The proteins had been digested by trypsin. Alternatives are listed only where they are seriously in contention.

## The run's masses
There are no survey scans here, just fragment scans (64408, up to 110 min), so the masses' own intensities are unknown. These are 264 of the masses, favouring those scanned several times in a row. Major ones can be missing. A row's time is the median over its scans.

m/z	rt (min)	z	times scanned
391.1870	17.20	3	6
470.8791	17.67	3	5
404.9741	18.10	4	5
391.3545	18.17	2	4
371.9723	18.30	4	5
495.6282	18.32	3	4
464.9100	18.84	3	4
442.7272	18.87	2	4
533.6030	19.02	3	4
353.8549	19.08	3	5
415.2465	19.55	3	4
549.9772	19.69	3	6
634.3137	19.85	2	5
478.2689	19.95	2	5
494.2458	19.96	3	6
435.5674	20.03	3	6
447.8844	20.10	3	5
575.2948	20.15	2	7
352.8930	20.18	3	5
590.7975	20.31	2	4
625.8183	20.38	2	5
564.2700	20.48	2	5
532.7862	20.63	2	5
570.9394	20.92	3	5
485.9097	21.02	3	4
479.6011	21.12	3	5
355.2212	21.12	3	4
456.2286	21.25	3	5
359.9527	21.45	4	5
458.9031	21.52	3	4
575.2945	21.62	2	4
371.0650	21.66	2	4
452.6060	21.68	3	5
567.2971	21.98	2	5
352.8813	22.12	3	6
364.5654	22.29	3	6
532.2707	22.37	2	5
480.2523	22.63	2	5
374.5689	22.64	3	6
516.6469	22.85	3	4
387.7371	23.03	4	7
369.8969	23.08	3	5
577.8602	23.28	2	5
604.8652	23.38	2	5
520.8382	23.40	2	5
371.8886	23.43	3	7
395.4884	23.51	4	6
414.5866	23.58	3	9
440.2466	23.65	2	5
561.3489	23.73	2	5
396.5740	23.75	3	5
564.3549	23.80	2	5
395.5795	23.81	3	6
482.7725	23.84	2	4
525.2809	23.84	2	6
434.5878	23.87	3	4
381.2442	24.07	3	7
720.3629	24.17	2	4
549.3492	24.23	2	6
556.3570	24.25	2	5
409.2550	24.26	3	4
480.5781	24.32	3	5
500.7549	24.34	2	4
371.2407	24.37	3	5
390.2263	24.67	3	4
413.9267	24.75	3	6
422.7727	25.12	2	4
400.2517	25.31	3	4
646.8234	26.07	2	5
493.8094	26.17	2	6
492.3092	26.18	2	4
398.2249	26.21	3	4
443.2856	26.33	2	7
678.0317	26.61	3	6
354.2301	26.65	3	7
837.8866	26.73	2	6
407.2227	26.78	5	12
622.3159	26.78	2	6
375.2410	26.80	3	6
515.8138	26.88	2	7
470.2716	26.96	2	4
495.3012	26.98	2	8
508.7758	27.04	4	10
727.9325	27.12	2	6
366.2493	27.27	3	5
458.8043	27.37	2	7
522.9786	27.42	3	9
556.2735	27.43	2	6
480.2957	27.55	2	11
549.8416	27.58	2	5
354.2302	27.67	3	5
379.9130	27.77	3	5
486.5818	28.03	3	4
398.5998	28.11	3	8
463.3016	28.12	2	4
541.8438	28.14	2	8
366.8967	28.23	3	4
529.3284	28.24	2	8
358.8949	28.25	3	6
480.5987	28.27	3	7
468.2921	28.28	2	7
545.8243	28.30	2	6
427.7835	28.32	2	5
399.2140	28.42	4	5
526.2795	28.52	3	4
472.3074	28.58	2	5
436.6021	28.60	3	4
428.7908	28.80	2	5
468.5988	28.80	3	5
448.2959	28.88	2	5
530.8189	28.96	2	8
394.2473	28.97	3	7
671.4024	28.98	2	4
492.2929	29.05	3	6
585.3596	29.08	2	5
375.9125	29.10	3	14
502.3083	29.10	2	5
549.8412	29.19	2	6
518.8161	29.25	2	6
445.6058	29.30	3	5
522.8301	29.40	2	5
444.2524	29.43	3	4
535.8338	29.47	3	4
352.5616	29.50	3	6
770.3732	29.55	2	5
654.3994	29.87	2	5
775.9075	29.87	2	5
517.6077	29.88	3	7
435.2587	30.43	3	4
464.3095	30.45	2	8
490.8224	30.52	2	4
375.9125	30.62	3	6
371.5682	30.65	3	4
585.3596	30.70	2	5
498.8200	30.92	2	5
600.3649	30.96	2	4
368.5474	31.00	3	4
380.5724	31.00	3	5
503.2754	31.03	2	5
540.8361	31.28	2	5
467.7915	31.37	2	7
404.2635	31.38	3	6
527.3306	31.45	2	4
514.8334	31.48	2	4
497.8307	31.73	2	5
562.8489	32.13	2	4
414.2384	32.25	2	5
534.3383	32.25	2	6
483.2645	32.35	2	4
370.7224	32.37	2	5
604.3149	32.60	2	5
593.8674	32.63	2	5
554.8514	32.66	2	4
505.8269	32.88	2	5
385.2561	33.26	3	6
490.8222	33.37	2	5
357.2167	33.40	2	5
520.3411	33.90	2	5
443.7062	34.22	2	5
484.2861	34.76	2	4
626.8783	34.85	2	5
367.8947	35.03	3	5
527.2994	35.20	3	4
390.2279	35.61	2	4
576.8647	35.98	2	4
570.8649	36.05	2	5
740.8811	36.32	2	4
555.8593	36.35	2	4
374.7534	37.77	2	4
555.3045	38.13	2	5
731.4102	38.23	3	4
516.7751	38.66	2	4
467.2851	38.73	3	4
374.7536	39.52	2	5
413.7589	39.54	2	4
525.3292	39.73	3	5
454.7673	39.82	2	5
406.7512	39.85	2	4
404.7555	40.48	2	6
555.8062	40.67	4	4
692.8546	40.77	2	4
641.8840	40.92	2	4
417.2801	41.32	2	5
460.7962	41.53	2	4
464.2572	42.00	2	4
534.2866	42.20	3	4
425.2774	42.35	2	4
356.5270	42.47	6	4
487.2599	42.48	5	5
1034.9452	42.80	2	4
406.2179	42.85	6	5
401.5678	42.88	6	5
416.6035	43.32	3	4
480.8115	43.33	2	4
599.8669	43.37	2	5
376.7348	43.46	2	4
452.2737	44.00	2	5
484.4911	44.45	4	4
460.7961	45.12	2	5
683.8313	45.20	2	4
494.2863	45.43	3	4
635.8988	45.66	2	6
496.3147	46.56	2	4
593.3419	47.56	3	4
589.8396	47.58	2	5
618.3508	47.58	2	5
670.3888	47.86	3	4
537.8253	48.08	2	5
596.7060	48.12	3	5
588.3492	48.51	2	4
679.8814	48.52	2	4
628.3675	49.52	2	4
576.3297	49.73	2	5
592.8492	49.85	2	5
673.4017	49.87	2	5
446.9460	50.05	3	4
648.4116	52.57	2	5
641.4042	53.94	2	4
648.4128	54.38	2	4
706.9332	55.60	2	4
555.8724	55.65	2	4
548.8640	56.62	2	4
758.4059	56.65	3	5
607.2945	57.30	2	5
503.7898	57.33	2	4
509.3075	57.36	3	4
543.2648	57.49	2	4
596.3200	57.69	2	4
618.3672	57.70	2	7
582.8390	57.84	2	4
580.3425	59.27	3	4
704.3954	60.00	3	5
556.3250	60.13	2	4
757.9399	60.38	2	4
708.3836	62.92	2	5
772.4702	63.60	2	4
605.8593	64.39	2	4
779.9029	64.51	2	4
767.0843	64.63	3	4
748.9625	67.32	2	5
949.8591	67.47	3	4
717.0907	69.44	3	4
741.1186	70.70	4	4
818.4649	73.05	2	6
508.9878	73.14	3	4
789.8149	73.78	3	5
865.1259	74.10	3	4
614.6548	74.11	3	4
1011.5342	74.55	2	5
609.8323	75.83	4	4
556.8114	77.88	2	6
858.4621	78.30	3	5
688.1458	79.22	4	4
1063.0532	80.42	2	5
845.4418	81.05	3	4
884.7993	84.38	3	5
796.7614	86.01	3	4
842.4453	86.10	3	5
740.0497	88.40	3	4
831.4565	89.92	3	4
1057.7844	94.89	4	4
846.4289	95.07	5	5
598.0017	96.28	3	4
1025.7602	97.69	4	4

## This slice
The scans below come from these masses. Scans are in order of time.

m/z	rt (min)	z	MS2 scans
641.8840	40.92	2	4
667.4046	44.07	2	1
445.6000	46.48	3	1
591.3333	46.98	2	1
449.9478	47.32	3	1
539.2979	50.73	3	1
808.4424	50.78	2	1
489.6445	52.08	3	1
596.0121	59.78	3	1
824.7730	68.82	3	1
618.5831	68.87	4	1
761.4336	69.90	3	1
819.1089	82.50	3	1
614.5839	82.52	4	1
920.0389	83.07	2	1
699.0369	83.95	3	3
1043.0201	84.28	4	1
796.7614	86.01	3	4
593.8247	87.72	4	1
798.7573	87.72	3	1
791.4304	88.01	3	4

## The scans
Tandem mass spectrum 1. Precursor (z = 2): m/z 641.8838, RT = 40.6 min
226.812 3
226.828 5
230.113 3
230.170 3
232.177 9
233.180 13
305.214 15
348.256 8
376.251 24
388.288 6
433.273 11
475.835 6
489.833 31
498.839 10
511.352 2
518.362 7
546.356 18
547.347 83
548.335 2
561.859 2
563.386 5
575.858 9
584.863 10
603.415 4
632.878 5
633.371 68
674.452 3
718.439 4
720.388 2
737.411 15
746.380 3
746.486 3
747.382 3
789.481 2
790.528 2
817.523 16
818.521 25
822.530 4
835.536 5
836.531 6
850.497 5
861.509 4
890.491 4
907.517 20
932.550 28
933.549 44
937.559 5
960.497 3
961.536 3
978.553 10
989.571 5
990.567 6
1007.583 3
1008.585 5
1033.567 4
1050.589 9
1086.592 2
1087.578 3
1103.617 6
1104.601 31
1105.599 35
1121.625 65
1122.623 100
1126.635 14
Fragment annotation: 305.214 is whole tag | 348.256 is a1 | 376.251 is b1 | 433.273 is b2 | 489.833 is b4++ | 518.362 is a3 | 546.356 is b3 | 547.347 is b5++ | 575.858 is b6++ | 603.415 is int. GLK(+304.21) | 632.878 is p-H2O++ | 633.371 is p-NH3++ | 718.439 is int. GLK(+304.21)N(+0.98) | 720.388 is y4-NH3 | 737.411 is y4 | 850.497 is y5 | 890.491 is y6-NH3 | 907.517 is y6
Peptide call: (+304.21)-AGLK(+304.21)N(+0.98)GN (firm)

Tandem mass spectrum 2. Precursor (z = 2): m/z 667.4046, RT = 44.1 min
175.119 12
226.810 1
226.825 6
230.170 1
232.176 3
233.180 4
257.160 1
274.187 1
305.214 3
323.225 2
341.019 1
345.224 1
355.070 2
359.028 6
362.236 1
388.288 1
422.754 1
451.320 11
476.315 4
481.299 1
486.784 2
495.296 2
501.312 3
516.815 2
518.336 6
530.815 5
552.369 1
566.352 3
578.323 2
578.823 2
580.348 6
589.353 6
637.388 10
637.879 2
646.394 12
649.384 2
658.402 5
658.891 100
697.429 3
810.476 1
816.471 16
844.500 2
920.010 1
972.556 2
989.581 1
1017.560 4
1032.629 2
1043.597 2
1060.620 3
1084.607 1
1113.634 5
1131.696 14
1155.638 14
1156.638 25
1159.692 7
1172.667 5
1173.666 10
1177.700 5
Fragment annotation: 175.119 is y1 | 257.160 is y2-NH3 | 274.187 is y2 | 305.214 is whole tag | 345.224 is y3 | 362.236 is b1 | 422.754 is b5-NH3++ | 495.296 is b6++ | 501.312 is b2-NH3 | 518.336 is b2 | 530.815 is b7++ | 580.348 is b8++ | 658.402 is p-H2O++ | 658.891 is p-NH3++ | 697.429 is b4-NH3 | 816.471 is y7 | 844.500 is b5-NH3 | 989.581 is b6 | 1032.629 is a7 | 1043.597 is b7-NH3 | 1060.620 is b7 | 1131.696 is a8 | 1159.692 is b8
Peptide call: (+304.21)-GRPVFQAVR (firm)

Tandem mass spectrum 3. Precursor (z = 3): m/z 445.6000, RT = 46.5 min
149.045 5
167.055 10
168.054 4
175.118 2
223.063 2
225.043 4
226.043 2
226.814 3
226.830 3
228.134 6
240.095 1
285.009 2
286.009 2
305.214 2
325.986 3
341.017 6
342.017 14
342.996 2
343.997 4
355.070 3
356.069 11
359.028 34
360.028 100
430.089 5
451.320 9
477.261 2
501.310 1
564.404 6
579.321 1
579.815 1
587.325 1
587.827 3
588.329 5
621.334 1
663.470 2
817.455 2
Fragment annotation: 175.118 is y1 | 305.214 is whole tag | 501.310 is b2-NH3 | 621.334 is y5 | 817.455 is y7
Peptide call: (+304.21)-GRPVFQ(+0.98)AVR (tentative)

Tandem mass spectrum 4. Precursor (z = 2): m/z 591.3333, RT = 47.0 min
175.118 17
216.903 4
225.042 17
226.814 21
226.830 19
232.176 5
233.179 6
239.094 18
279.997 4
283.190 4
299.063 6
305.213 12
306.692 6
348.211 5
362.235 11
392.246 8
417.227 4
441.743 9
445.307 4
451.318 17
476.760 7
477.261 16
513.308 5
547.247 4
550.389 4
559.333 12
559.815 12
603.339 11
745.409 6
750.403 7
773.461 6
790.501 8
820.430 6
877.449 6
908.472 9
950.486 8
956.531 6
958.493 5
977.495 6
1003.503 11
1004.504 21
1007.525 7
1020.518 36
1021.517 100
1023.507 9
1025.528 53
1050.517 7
Fragment annotation: 175.118 is y1 | 305.213 is whole tag | 362.235 is b1 | 603.339 is b4 | 750.403 is b5 | 820.430 is y8 | 908.472 is b7
Peptide call: (+304.21)-GPGSFTGVR (good)

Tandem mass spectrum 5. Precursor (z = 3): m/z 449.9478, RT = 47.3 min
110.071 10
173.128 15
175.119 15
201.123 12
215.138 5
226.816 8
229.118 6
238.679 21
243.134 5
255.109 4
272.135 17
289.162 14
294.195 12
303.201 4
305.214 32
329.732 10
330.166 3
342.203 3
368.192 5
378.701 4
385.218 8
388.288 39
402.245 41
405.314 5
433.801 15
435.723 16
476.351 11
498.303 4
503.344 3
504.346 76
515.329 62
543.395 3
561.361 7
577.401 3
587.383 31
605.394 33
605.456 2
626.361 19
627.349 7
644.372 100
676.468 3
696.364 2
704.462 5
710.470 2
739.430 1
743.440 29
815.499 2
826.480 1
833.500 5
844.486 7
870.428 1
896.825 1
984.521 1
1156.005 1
Fragment annotation: 173.128 is int. TV-CO | 175.119 is y1 | 201.123 is int. TV | 215.138 is int. EL-CO | 229.118 is int. VE | 243.134 is int. EL | 272.135 is y2-NH3 | 289.162 is y2 | 294.195 is b3-H2O++ | 303.201 is b3++ | 305.214 is whole tag | 330.166 is int. TVE | 342.203 is int. VEL | 385.218 is y3-NH3 | 402.245 is y3 | 405.314 is a1 | 476.351 is a2 | 498.303 is y4-NH3 | 504.346 is b2 | 515.329 is y4 | 577.401 is a3 | 587.383 is b3-H2O | 605.394 is b3 | 626.361 is y5-H2O | 627.349 is y5-NH3 | 644.372 is y5 | 676.468 is a4 | 704.462 is b4 | 743.440 is y6 | 815.499 is b5-H2O | 826.480 is y7-H2O | 833.500 is b5 | 844.486 is y7
Peptide call: K(+304.21)ATVELLNR (good)

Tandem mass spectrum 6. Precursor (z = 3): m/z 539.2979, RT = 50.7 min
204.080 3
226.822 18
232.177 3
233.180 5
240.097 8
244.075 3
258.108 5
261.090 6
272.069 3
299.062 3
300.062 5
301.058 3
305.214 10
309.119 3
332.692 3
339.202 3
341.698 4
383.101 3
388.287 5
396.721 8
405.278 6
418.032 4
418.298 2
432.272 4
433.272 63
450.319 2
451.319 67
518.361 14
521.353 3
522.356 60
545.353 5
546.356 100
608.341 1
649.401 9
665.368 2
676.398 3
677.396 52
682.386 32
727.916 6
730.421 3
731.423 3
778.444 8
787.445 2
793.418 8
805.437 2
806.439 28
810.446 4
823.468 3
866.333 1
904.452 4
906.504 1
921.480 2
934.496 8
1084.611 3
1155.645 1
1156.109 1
Fragment annotation: 240.097 is int. EQ-H2O | 258.108 is int. EQ | 261.090 is int. ME | 305.214 is whole tag | 341.698 is y3++ | 405.278 is a1 | 433.272 is b1 | 451.319 is y1 | 518.361 is a2 | 522.356 is y2 | 546.356 is b2 | 649.401 is a3 | 677.396 is b3 | 682.386 is y3 | 778.444 is a4 | 793.418 is y4-NH3 | 806.439 is b4 | 810.446 is y4 | 906.504 is a5 | 921.480 is y5-H2O | 934.496 is b5
Peptide call: (+304.21)-QLMEQC(+57.02)AK(+304.21) (firm)
Looks chimeric with: (+304.21)-RAPSIGGGQSLIR, 3+, precursor 539.32. Ions: 730.421 is y7 | 787.445 is y8 | 1084.611 is y11 | 1155.645 is y12

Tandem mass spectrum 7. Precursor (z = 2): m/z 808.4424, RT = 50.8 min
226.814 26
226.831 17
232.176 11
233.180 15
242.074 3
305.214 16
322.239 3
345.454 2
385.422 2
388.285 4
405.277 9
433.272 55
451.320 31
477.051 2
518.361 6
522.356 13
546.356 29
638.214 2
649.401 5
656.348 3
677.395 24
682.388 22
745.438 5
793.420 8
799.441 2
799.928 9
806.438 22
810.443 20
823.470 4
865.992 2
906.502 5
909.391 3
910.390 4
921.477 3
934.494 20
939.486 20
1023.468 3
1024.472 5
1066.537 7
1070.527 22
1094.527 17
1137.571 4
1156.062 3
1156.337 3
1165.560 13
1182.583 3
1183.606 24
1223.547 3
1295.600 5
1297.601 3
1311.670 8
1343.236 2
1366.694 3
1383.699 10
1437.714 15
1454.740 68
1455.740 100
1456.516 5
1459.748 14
Same neutral mass as scan 6, at another charge and at about the same time. The peaks in common include that scan's b2, b3, b4, b5, y1, y2, y3 and y4.
Fragment annotation: 305.214 is whole tag | 405.277 is a1 | 433.272 is b1 | 451.320 is y1 | 518.361 is a2 | 522.356 is y2 | 546.356 is b2 | 649.401 is a3 | 677.395 is b3 | 682.388 is y3 | 793.420 is y4-NH3 | 799.441 is p-H2O++ | 799.928 is p-NH3++ | 806.438 is b4 | 810.443 is y4 | 906.502 is a5 | 921.477 is y5-H2O | 934.494 is b5 | 939.486 is y5 | 1066.537 is a6 | 1070.527 is y6 | 1094.527 is b6 | 1137.571 is a7 | 1165.560 is b7 | 1183.606 is y7
Peptide call: (+304.21)-QLMEQC(+57.02)AK(+304.21) (firm)

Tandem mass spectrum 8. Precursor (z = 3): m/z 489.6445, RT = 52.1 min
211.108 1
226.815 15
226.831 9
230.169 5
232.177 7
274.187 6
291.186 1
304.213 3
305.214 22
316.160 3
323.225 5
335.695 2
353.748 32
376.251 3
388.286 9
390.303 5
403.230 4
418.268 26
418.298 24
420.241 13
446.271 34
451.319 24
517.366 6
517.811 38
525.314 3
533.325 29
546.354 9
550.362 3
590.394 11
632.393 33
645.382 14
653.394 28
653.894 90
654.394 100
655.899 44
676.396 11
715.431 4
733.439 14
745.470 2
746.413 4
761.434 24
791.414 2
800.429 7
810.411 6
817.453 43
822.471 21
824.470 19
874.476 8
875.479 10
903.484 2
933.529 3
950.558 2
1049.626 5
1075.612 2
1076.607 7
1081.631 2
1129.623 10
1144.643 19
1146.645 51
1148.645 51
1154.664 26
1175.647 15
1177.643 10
Fragment annotation: 304.213 is y2++ | 305.214 is whole tag | 353.748 is y3++ | 390.303 is a1 | 418.268 is y4++ | 418.298 is b1 | 451.319 is y1 | 517.366 is b2 | 525.314 is y6++ | 590.394 is y2-NH3 | 632.393 is b3 | 733.439 is a4 | 761.434 is b4 | 933.529 is y5-NH3 | 950.558 is y5 | 1049.626 is y6
Peptide call: (+304.21)-IVDEVRK(+304.21) (good)

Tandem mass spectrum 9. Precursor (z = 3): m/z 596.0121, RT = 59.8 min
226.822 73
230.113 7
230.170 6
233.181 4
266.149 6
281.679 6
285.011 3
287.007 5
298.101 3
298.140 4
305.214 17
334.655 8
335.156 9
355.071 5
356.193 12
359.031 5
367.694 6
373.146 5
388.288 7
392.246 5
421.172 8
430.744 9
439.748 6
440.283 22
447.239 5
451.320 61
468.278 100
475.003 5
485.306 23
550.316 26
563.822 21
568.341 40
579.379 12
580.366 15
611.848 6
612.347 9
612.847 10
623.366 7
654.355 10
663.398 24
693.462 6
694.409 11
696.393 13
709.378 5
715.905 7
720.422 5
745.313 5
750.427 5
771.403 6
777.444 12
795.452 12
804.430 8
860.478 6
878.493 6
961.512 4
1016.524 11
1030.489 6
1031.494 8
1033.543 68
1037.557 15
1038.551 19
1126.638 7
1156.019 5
Fragment annotation: 305.214 is whole tag | 392.246 is b1 | 451.320 is y1 | 550.316 is b3 | 580.366 is y2 | 663.398 is b4 | 694.409 is y3 | 777.444 is b5 | 795.452 is y4 | 860.478 is b6-H2O | 878.493 is b6
Peptide call: (+304.21)-SSALNTLTNQ(+0.98)K(+304.21) (fair); (+304.21)-SSALNTLTN(+0.98)QK(+304.21) (speculative)
These differ only in where the modification sits.

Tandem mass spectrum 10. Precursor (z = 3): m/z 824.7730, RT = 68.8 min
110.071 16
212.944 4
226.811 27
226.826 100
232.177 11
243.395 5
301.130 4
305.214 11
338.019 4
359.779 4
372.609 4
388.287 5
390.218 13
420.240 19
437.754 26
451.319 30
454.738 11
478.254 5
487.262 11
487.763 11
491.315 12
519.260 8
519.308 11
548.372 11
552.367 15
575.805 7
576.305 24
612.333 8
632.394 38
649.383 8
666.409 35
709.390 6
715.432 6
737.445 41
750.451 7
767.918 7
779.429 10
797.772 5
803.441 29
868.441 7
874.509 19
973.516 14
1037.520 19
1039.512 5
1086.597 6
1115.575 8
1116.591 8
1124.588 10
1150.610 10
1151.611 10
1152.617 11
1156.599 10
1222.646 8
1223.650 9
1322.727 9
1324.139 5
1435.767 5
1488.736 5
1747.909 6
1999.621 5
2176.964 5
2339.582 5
Fragment annotation: 110.071 is immonium H | 301.130 is int. YH | 305.214 is whole tag | 420.240 is b1 | 437.754 is y5++ | 451.319 is y1 | 491.315 is a2 | 519.308 is b2 | 552.367 is y2 | 576.305 is y7++ | 632.394 is b3 | 649.383 is y3-NH3 | 666.409 is y3 | 709.390 is y10-NH3++ | 715.432 is b4-CH4SO | 737.445 is y4 | 779.429 is b4 | 874.509 is y5 | 973.516 is b6-CH4SO | 1037.520 is b6 | 1086.597 is b7-CH4SO | 1151.611 is y7 | 1152.617 is y7 isotope | 1222.646 is y8 | 1223.650 is y8 isotope
Peptide call: (+304.21)-DVLM(+15.99)EEIVANYHANTK(+304.21) selected as M+1 (good)

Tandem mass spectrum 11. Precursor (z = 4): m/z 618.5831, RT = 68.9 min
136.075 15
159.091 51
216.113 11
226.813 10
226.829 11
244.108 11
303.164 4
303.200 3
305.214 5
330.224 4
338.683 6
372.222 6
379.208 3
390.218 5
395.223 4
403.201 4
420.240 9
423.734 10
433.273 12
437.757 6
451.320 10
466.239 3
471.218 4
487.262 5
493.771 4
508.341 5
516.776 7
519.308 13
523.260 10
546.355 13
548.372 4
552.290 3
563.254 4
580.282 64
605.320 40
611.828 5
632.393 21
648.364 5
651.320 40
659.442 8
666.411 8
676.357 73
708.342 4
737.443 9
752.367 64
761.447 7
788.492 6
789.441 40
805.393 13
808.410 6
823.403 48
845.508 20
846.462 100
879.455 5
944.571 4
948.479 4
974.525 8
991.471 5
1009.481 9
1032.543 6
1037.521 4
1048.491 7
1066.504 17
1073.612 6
Fragment annotation: 136.075 is immonium Y | 305.214 is whole tag | 420.240 is b1 | 437.757 is y5++ | 451.320 is y1 | 519.308 is b2 | 611.828 is y8++ | 632.393 is b3 | 666.411 is y3 | 737.443 is y4 | 1037.521 is b6
Peptide call: (+304.21)-DVLM(+15.99)EEIVANYHANTK(+304.21) (good)

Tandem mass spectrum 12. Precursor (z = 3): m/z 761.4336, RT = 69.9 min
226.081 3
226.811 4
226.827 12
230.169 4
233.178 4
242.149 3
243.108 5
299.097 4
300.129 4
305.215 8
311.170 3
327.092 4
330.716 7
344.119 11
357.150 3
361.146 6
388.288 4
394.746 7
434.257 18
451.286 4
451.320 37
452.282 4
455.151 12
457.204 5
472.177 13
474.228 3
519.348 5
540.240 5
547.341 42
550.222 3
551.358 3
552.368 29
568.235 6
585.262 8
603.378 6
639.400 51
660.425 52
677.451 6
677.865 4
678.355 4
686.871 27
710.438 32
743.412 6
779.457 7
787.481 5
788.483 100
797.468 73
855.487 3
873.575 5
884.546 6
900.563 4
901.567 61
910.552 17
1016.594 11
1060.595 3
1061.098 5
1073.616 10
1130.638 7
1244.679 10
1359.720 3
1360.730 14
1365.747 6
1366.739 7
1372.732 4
Fragment annotation: 242.149 is int. LQ | 243.108 is int. NQ | 300.129 is int. GNQ | 305.215 is whole tag | 344.119 is int. N(+0.98)GGN | 357.150 is int. GGNQ | 434.257 is b1 | 451.320 is y1 | 519.348 is a2 | 547.341 is b2 | 552.368 is y2 | 639.400 is y3 | 660.425 is b3 | 710.438 is y4 | 779.457 is y5-H2O | 788.483 is b4 | 797.468 is y5 | 873.575 is a5 | 884.546 is b5-NH3 | 901.567 is b5 | 910.552 is y6 | 1016.594 is b6 | 1073.616 is b7 | 1130.638 is b8 | 1244.679 is b9 | 1372.732 is b10
Peptide call: (+304.21)-EILQIN(+0.98)GGNQLSASTK(+304.21) (firm)

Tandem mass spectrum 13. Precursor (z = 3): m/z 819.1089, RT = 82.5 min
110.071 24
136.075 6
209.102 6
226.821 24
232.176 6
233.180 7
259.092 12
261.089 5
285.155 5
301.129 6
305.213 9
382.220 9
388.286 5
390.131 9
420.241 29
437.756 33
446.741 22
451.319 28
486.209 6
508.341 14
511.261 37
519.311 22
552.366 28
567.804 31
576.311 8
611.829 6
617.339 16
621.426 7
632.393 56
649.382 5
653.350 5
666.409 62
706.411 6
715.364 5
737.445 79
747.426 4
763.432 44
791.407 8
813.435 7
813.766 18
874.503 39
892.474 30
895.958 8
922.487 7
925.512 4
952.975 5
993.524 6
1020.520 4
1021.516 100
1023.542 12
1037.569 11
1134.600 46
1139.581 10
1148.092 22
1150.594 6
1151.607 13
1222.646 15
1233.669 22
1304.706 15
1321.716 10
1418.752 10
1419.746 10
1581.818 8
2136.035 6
Against scan 11, this peptide measures about 16.00 Da lighter. Shared peaks include that scan's b1, b2, b3, y1, y3, y4, y5++ and y8++. Shifted by that mass: scan 11's b6 to 1021.516.
Fragment annotation: 110.071 is immonium H | 136.075 is immonium Y | 209.102 is int. HA | 259.092 is int. EE | 261.089 is int. ME | 285.155 is int. VAN | 301.129 is int. YH | 305.213 is whole tag | 390.131 is int. MEE | 420.241 is b1 | 437.756 is y5++ | 451.319 is y1 | 486.209 is int. ANYH | 519.311 is b2 | 552.366 is y2 | 576.311 is y7++ | 611.829 is y8++ | 632.393 is b3 | 649.382 is y3-NH3 | 666.409 is y3 | 737.445 is y4 | 763.432 is b4 | 813.435 is p-NH3+++ | 813.766 is p-NH3+++ isotope | 874.503 is y5 | 892.474 is b5 | 993.524 is a6 | 1021.516 is b6 | 1037.569 is y6 | 1134.600 is b7 | 1151.607 is y7 | 1222.646 is y8 | 1233.669 is b8 | 1304.706 is b9 | 1321.716 is y9 | 1418.752 is b10 | 1419.746 is b10 isotope | 1581.818 is b11
Peptide call: (+304.21)-DVLMEEIVANYHANTK(+304.21) (firm)

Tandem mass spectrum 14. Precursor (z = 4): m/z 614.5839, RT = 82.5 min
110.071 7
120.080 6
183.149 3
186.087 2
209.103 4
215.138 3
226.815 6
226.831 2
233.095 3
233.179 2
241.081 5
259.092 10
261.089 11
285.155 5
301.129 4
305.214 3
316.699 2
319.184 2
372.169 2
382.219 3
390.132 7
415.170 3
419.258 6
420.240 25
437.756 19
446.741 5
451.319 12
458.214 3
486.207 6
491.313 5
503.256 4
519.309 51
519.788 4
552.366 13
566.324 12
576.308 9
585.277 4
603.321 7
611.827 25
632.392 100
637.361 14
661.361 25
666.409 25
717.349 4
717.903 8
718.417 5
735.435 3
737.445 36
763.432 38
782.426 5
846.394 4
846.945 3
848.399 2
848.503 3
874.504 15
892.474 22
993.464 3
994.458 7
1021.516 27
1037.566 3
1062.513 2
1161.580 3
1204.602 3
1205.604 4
Same neutral mass as scan 13, at another charge and at about the same time. Shared peaks include that scan's y2, y3, y4, y5, y5++, y6, y7++ and y8++.
Fragment annotation: 110.071 is immonium H | 186.087 is int. AN | 209.103 is int. HA | 233.095 is int. ME-CO | 241.081 is int. EE-H2O | 259.092 is int. EE | 261.089 is int. ME | 285.155 is int. VAN | 301.129 is int. YH | 305.214 is whole tag | 390.132 is int. MEE | 415.170 is int. NYH | 420.240 is b1 | 437.756 is y5++ | 451.319 is y1 | 486.207 is int. ANYH | 491.313 is a2 | 519.309 is b2 | 552.366 is y2 | 576.308 is y7++ | 611.827 is y8++ | 632.392 is b3 | 661.361 is y9++ | 666.409 is y3 | 717.903 is y10++ | 735.435 is a4 | 737.445 is y4 | 763.432 is b4 | 782.426 is y11++ | 846.945 is y12++ | 874.504 is y5 | 892.474 is b5 | 1021.516 is b6 | 1037.566 is y6
Peptide call: (+304.21)-DVLMEEIVANYHANTK(+304.21) (firm)
Looks chimeric with: (+304.21)-NFAPIFEDVAQER, 3+, precursor 613.99. Ions: 503.256 is y4 | 566.324 is b2 | 637.361 is b3 | 717.349 is y6 | 846.394 is y7 | 993.464 is y8

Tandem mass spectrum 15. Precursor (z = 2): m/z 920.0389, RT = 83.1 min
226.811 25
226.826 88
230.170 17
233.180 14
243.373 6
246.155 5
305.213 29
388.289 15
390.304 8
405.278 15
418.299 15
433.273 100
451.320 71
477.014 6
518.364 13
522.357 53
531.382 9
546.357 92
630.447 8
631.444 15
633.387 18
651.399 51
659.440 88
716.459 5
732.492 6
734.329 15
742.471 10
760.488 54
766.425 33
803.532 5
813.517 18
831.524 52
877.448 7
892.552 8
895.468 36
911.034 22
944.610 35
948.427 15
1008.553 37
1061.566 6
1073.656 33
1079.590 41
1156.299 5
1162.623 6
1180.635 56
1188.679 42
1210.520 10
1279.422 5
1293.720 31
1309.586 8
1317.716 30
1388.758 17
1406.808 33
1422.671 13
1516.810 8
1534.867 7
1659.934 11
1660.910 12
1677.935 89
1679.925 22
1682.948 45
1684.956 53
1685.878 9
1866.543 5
Fragment annotation: 305.213 is whole tag | 405.278 is a1 | 433.273 is b1 | 451.320 is y1 | 518.364 is a2 | 522.357 is y2 | 546.357 is b2 | 631.444 is a3 | 633.387 is y3-H2O | 651.399 is y3 | 659.440 is b3 | 732.492 is a4 | 742.471 is b4-H2O | 760.488 is b4 | 766.425 is y4 | 803.532 is a5 | 813.517 is b5-H2O | 831.524 is b5 | 895.468 is y5 | 911.034 is p-H2O++ | 944.610 is b6 | 1008.553 is y6 | 1073.656 is b7 | 1079.590 is y7 | 1162.623 is y8-H2O | 1180.635 is y8 | 1188.679 is b8 | 1293.720 is y9 | 1317.716 is b9 | 1388.758 is b10 | 1406.808 is y10
Peptide call: (+304.21)-QLLTALEDEAK(+304.21) (firm)
Looks chimeric with: (+304.21)-LIVFDVDEETEAR, 2+, precursor 920.49. Ions: 246.155 is y2 | 531.382 is b2 | 630.447 is b3 | 734.329 is y6 | 892.552 is b5 | 948.427 is y8 | 1210.520 is y10 | 1309.586 is y11 | 1422.671 is y12

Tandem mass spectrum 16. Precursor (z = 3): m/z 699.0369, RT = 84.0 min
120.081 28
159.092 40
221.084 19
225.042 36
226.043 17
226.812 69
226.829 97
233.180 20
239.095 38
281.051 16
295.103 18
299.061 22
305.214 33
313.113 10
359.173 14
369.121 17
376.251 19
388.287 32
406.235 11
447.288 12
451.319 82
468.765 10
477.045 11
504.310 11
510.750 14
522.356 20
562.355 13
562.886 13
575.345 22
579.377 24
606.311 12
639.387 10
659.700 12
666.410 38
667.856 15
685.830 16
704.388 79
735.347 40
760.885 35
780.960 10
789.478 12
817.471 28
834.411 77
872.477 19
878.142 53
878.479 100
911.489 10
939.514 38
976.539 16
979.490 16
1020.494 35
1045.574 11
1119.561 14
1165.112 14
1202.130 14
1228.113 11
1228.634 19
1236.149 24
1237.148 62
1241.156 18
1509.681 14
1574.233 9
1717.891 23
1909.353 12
Fragment annotation: 120.081 is immonium F | 159.092 is immonium W | 305.214 is whole tag | 451.319 is y1 | 562.355 is y2-NH3 | 579.377 is y2 | 666.410 is y3 | 735.347 is b4 | 834.411 is b5 | 976.539 is y5 | 1020.494 is b6 | 1119.561 is b7
Peptide call: (+304.21)-EGDEVWVYFSQK(+304.21) (firm)

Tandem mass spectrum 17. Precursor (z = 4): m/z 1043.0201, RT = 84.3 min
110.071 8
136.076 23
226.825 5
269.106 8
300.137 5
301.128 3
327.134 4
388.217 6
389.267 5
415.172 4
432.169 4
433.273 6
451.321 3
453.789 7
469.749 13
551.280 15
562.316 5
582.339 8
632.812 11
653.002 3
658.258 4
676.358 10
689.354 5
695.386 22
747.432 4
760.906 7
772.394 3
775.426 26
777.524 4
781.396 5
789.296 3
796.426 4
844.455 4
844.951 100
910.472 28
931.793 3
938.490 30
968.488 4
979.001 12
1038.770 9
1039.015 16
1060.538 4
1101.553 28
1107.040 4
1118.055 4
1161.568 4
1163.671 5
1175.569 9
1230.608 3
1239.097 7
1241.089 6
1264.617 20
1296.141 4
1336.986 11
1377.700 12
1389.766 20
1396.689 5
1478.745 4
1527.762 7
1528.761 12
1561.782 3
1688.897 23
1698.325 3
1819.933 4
Fragment annotation: 110.071 is immonium H | 136.076 is immonium Y | 269.106 is int. HM | 300.137 is int. MPA | 301.128 is int. YH | 327.134 is int. YY | 389.267 is y4++ | 415.172 is int. NYH | 432.169 is int. YHM | 433.273 is b1 | 451.321 is y1 | 453.789 is y5++ | 562.316 is b2 | 582.339 is y8++ | 653.002 is y15+++ | 676.358 is b3 | 695.386 is y10++ | 747.432 is a4 | 760.906 is y11++ | 775.426 is b4 | 777.524 is y4 | 796.426 is y12++ | 844.951 is y13++ | 910.472 is y14++ | 938.490 is b5 | 979.001 is y15++ | 1038.770 is p-NH3++++ | 1039.015 is p-NH3++++ isotope | 1060.538 is y16++ | 1101.553 is b6 | 1163.671 is y8 | 1175.569 is b16++ | 1239.097 is y19++ | 1241.089 is b17++ | 1264.617 is b7 | 1377.700 is b8 | 1389.766 is y10 | 1396.689 is y22++ | 1478.745 is b9 | 1561.782 is b10-H2O | 1688.897 is y13 | 1819.933 is y14
Peptide call: (+304.21)-QENVYYYITTLNENYHMPAMPEGAEEGIRK(+304.21) (firm)

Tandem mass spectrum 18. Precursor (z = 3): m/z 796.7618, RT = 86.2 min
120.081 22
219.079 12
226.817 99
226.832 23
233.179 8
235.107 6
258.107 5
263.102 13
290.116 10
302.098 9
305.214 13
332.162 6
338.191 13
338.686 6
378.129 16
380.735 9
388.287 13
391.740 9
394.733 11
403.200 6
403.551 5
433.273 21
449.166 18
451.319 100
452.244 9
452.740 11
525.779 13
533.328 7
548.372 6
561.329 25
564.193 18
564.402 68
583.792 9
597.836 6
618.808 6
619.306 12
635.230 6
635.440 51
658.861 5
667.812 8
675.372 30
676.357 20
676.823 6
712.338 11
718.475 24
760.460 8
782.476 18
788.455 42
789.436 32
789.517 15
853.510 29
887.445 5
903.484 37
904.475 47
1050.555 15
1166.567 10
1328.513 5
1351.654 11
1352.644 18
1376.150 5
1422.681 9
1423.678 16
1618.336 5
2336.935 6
Fragment annotation: 120.081 is immonium F | 219.079 is int. AM(+15.99) | 235.107 is int. DF-CO | 258.107 is int. ADA | 263.102 is int. DF | 290.116 is int. AM(+15.99)A | 302.098 is int. DAD | 305.214 is whole tag | 332.162 is int. LAM(+15.99) | 378.129 is int. DFD | 391.740 is y4++ | 403.200 is int. ALAM(+15.99) | 433.273 is b1 | 449.166 is int. DFDA | 451.319 is y1 | 561.329 is b2 | 564.402 is y2 | 635.440 is y3 | 675.372 is b3 | 718.475 is y4-CH4SO | 760.460 is a4 | 782.476 is y4 | 788.455 is b4 | 789.517 is y5-CH4SO | 853.510 is y5 | 903.484 is b5 | 1050.555 is b6 | 1351.654 is b9 | 1422.681 is b10
Peptide call: (+304.21)-QQNIDFDADALAM(+15.99)ALK(+304.21) (firm)

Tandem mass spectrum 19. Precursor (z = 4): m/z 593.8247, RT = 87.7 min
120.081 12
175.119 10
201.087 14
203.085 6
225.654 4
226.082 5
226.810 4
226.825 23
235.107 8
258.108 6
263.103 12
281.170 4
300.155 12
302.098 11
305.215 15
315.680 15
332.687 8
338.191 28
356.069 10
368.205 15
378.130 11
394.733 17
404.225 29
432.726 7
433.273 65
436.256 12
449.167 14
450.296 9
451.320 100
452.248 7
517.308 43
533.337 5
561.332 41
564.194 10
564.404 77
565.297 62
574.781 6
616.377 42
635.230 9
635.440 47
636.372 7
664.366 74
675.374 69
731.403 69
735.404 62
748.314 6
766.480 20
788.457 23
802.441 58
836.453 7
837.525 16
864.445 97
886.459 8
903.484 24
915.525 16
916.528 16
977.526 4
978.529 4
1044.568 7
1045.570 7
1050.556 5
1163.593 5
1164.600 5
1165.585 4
Relative to scan 18, this peptide measures about 15.99 Da lighter. Recurring here: scan 18's b2, b3, b4, b5, b6, y1, y2 and y3. Shifted by that mass: scan 18's y4 to 766.480, y5 to 837.525.
Fragment annotation: 120.081 is immonium F | 258.108 is int. ADA | 300.155 is int. DAL | 302.098 is int. DAD | 305.215 is whole tag | 378.130 is int. DFD | 433.273 is b1 | 449.167 is int. DFDA | 451.320 is y1 | 533.337 is a2 | 561.332 is b2 | 564.404 is y2 | 635.440 is y3 | 675.374 is b3 | 735.404 is y11++ | 766.480 is y4 | 788.457 is b4 | 837.525 is y5 | 886.459 is b5-NH3 | 903.484 is b5 | 1050.556 is b6 | 1165.585 is b7
Peptide call: (+304.21)-QQNIDFDADALAMALK(+304.21) (firm)

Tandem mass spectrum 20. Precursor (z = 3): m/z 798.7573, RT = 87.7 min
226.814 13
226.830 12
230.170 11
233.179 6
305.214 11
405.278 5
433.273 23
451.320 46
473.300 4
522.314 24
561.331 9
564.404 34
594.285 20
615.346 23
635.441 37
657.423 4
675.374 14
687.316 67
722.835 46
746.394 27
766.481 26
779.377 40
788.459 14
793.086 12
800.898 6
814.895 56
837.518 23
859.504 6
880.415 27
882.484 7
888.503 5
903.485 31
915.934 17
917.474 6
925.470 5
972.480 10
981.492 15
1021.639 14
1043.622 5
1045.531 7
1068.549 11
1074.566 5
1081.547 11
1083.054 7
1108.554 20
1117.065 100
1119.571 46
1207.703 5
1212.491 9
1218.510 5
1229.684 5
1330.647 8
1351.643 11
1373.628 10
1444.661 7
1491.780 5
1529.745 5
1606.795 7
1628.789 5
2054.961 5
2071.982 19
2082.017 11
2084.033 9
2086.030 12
Against scan 19, this peptide measures about 21.98 Da heavier. Recurring here: scan 19's b3, b4, b5, y1, y2, y3, y4 and y5. Moved by the same mass, divided by the ion's charge: scan 19's y11++ to 746.394.
Fragment annotation: 305.214 is whole tag | 405.278 is a1 | 433.273 is b1 | 451.320 is y1 | 561.331 is b2 | 564.404 is y2 | 615.346 is y9++ | 635.441 is y3 | 675.374 is b3 | 746.394 is y11++ | 766.481 is y4 | 788.459 is b4 | 793.086 is p-NH3+++ | 837.518 is y5 | 903.485 is b5 | 917.474 is y14++ | 981.492 is y15++ | 1021.639 is y7 | 1229.684 is y9 | 1373.628 is b9 | 1444.661 is b10 | 1491.780 is y11 | 1606.795 is y12 | 1628.789 is b12
Peptide call: (+304.21)-QQNIDFDADALAMALK(+304.21), carrying a sodium ion in place of a proton (+21.982 Da) at an undetermined site (good)

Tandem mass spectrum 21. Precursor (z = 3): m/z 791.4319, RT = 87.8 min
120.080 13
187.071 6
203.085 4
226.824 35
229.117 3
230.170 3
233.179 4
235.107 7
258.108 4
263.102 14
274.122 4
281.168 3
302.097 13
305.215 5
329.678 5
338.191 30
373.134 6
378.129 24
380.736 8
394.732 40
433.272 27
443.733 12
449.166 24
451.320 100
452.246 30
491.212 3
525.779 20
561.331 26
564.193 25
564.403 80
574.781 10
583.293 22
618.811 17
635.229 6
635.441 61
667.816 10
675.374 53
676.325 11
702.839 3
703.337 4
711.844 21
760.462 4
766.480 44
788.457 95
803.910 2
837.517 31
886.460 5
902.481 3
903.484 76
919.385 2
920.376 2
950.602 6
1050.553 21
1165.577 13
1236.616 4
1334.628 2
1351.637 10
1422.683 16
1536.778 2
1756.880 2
The same neutral mass as scan 19, at another charge and at about the same time. The peaks in common include scan 19's b5, b6, b7, y1, y2, y3, y4 and y5.
Fragment annotation: 120.080 is immonium F | 187.071 is int. DA | 203.085 is int. AM | 229.117 is int. ID | 235.107 is int. DF-CO | 258.108 is int. ADA | 263.102 is int. DF | 274.122 is int. AMA | 302.097 is int. DAD | 305.215 is whole tag | 373.134 is int. DADA | 378.129 is int. DFD | 433.272 is b1 | 449.166 is int. DFDA | 451.320 is y1 | 491.212 is int. IDFD | 561.331 is b2 | 564.403 is y2 | 635.441 is y3 | 675.374 is b3 | 760.462 is a4 | 766.480 is y4 | 788.457 is b4 | 837.517 is y5 | 886.460 is b5-NH3 | 903.484 is b5 | 950.602 is y6 | 1050.553 is b6 | 1165.577 is b7 | 1236.616 is b8 | 1334.628 is b9-NH3 | 1351.637 is b9 | 1422.683 is b10
Peptide call: (+304.21)-QQNIDFDADALAMALK(+304.21) (firm)

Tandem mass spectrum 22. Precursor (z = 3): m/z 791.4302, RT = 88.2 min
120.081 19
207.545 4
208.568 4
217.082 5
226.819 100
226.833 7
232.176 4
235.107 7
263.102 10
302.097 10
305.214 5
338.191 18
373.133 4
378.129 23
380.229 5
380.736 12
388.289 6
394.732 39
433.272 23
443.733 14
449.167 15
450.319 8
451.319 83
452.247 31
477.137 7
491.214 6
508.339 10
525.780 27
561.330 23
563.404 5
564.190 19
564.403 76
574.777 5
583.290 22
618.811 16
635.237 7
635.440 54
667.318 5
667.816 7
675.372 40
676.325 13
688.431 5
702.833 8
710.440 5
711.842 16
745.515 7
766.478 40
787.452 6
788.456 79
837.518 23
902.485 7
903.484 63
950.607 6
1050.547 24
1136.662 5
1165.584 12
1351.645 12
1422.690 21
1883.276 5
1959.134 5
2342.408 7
The same neutral mass as scan 19, at another charge and at about the same time. The peaks in common include scan 19's b5, b6, b7, y1, y2, y3, y4 and y5.
Fragment annotation: 120.081 is immonium F | 235.107 is int. DF-CO | 263.102 is int. DF | 302.097 is int. DAD | 305.214 is whole tag | 373.133 is int. DADA | 378.129 is int. DFD | 433.272 is b1 | 449.167 is int. DFDA | 451.319 is y1 | 491.214 is int. IDFD | 561.330 is b2 | 564.403 is y2 | 635.440 is y3 | 675.372 is b3 | 766.478 is y4 | 788.456 is b4 | 837.518 is y5 | 903.484 is b5 | 950.607 is y6 | 1050.547 is b6 | 1136.662 is y8 | 1165.584 is b7 | 1351.645 is b9 | 1422.690 is b10
Peptide call: (+304.21)-QQNIDFDADALAMALK(+304.21) (firm)

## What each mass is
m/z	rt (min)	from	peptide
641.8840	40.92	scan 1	(+304.21)-AGLK(+304.21)N(+0.98)GN
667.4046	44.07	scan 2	(+304.21)-GRPVFQAVR
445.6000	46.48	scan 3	(+304.21)-GRPVFQ(+0.98)AVR (uncertain)
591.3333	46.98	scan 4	(+304.21)-GPGSFTGVR
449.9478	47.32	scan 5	K(+304.21)ATVELLNR
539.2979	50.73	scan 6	(+304.21)-QLMEQC(+57.02)AK(+304.21)
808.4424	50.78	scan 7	(+304.21)-QLMEQC(+57.02)AK(+304.21)
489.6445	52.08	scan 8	(+304.21)-IVDEVRK(+304.21)
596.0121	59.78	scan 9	(+304.21)-SSALNTLTNQ(+0.98)K(+304.21) (site uncertain)
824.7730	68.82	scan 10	(+304.21)-DVLM(+15.99)EEIVANYHANTK(+304.21) selected as M+1
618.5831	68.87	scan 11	(+304.21)-DVLM(+15.99)EEIVANYHANTK(+304.21)
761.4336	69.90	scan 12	(+304.21)-EILQIN(+0.98)GGNQLSASTK(+304.21)
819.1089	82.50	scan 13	(+304.21)-DVLMEEIVANYHANTK(+304.21)
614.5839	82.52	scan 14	(+304.21)-DVLMEEIVANYHANTK(+304.21)
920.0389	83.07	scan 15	(+304.21)-QLLTALEDEAK(+304.21)
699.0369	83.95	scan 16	(+304.21)-EGDEVWVYFSQK(+304.21)
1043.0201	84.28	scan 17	(+304.21)-QENVYYYITTLNENYHMPAMPEGAEEGIRK(+304.21)
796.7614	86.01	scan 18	(+304.21)-QQNIDFDADALAM(+15.99)ALK(+304.21)
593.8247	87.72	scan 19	(+304.21)-QQNIDFDADALAMALK(+304.21)
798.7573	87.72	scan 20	(+304.21)-QQNIDFDADALAMALK(+304.21) with a sodium ion in place of a proton (+21.982 Da); the site is not settled
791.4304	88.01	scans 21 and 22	(+304.21)-QQNIDFDADALAMALK(+304.21)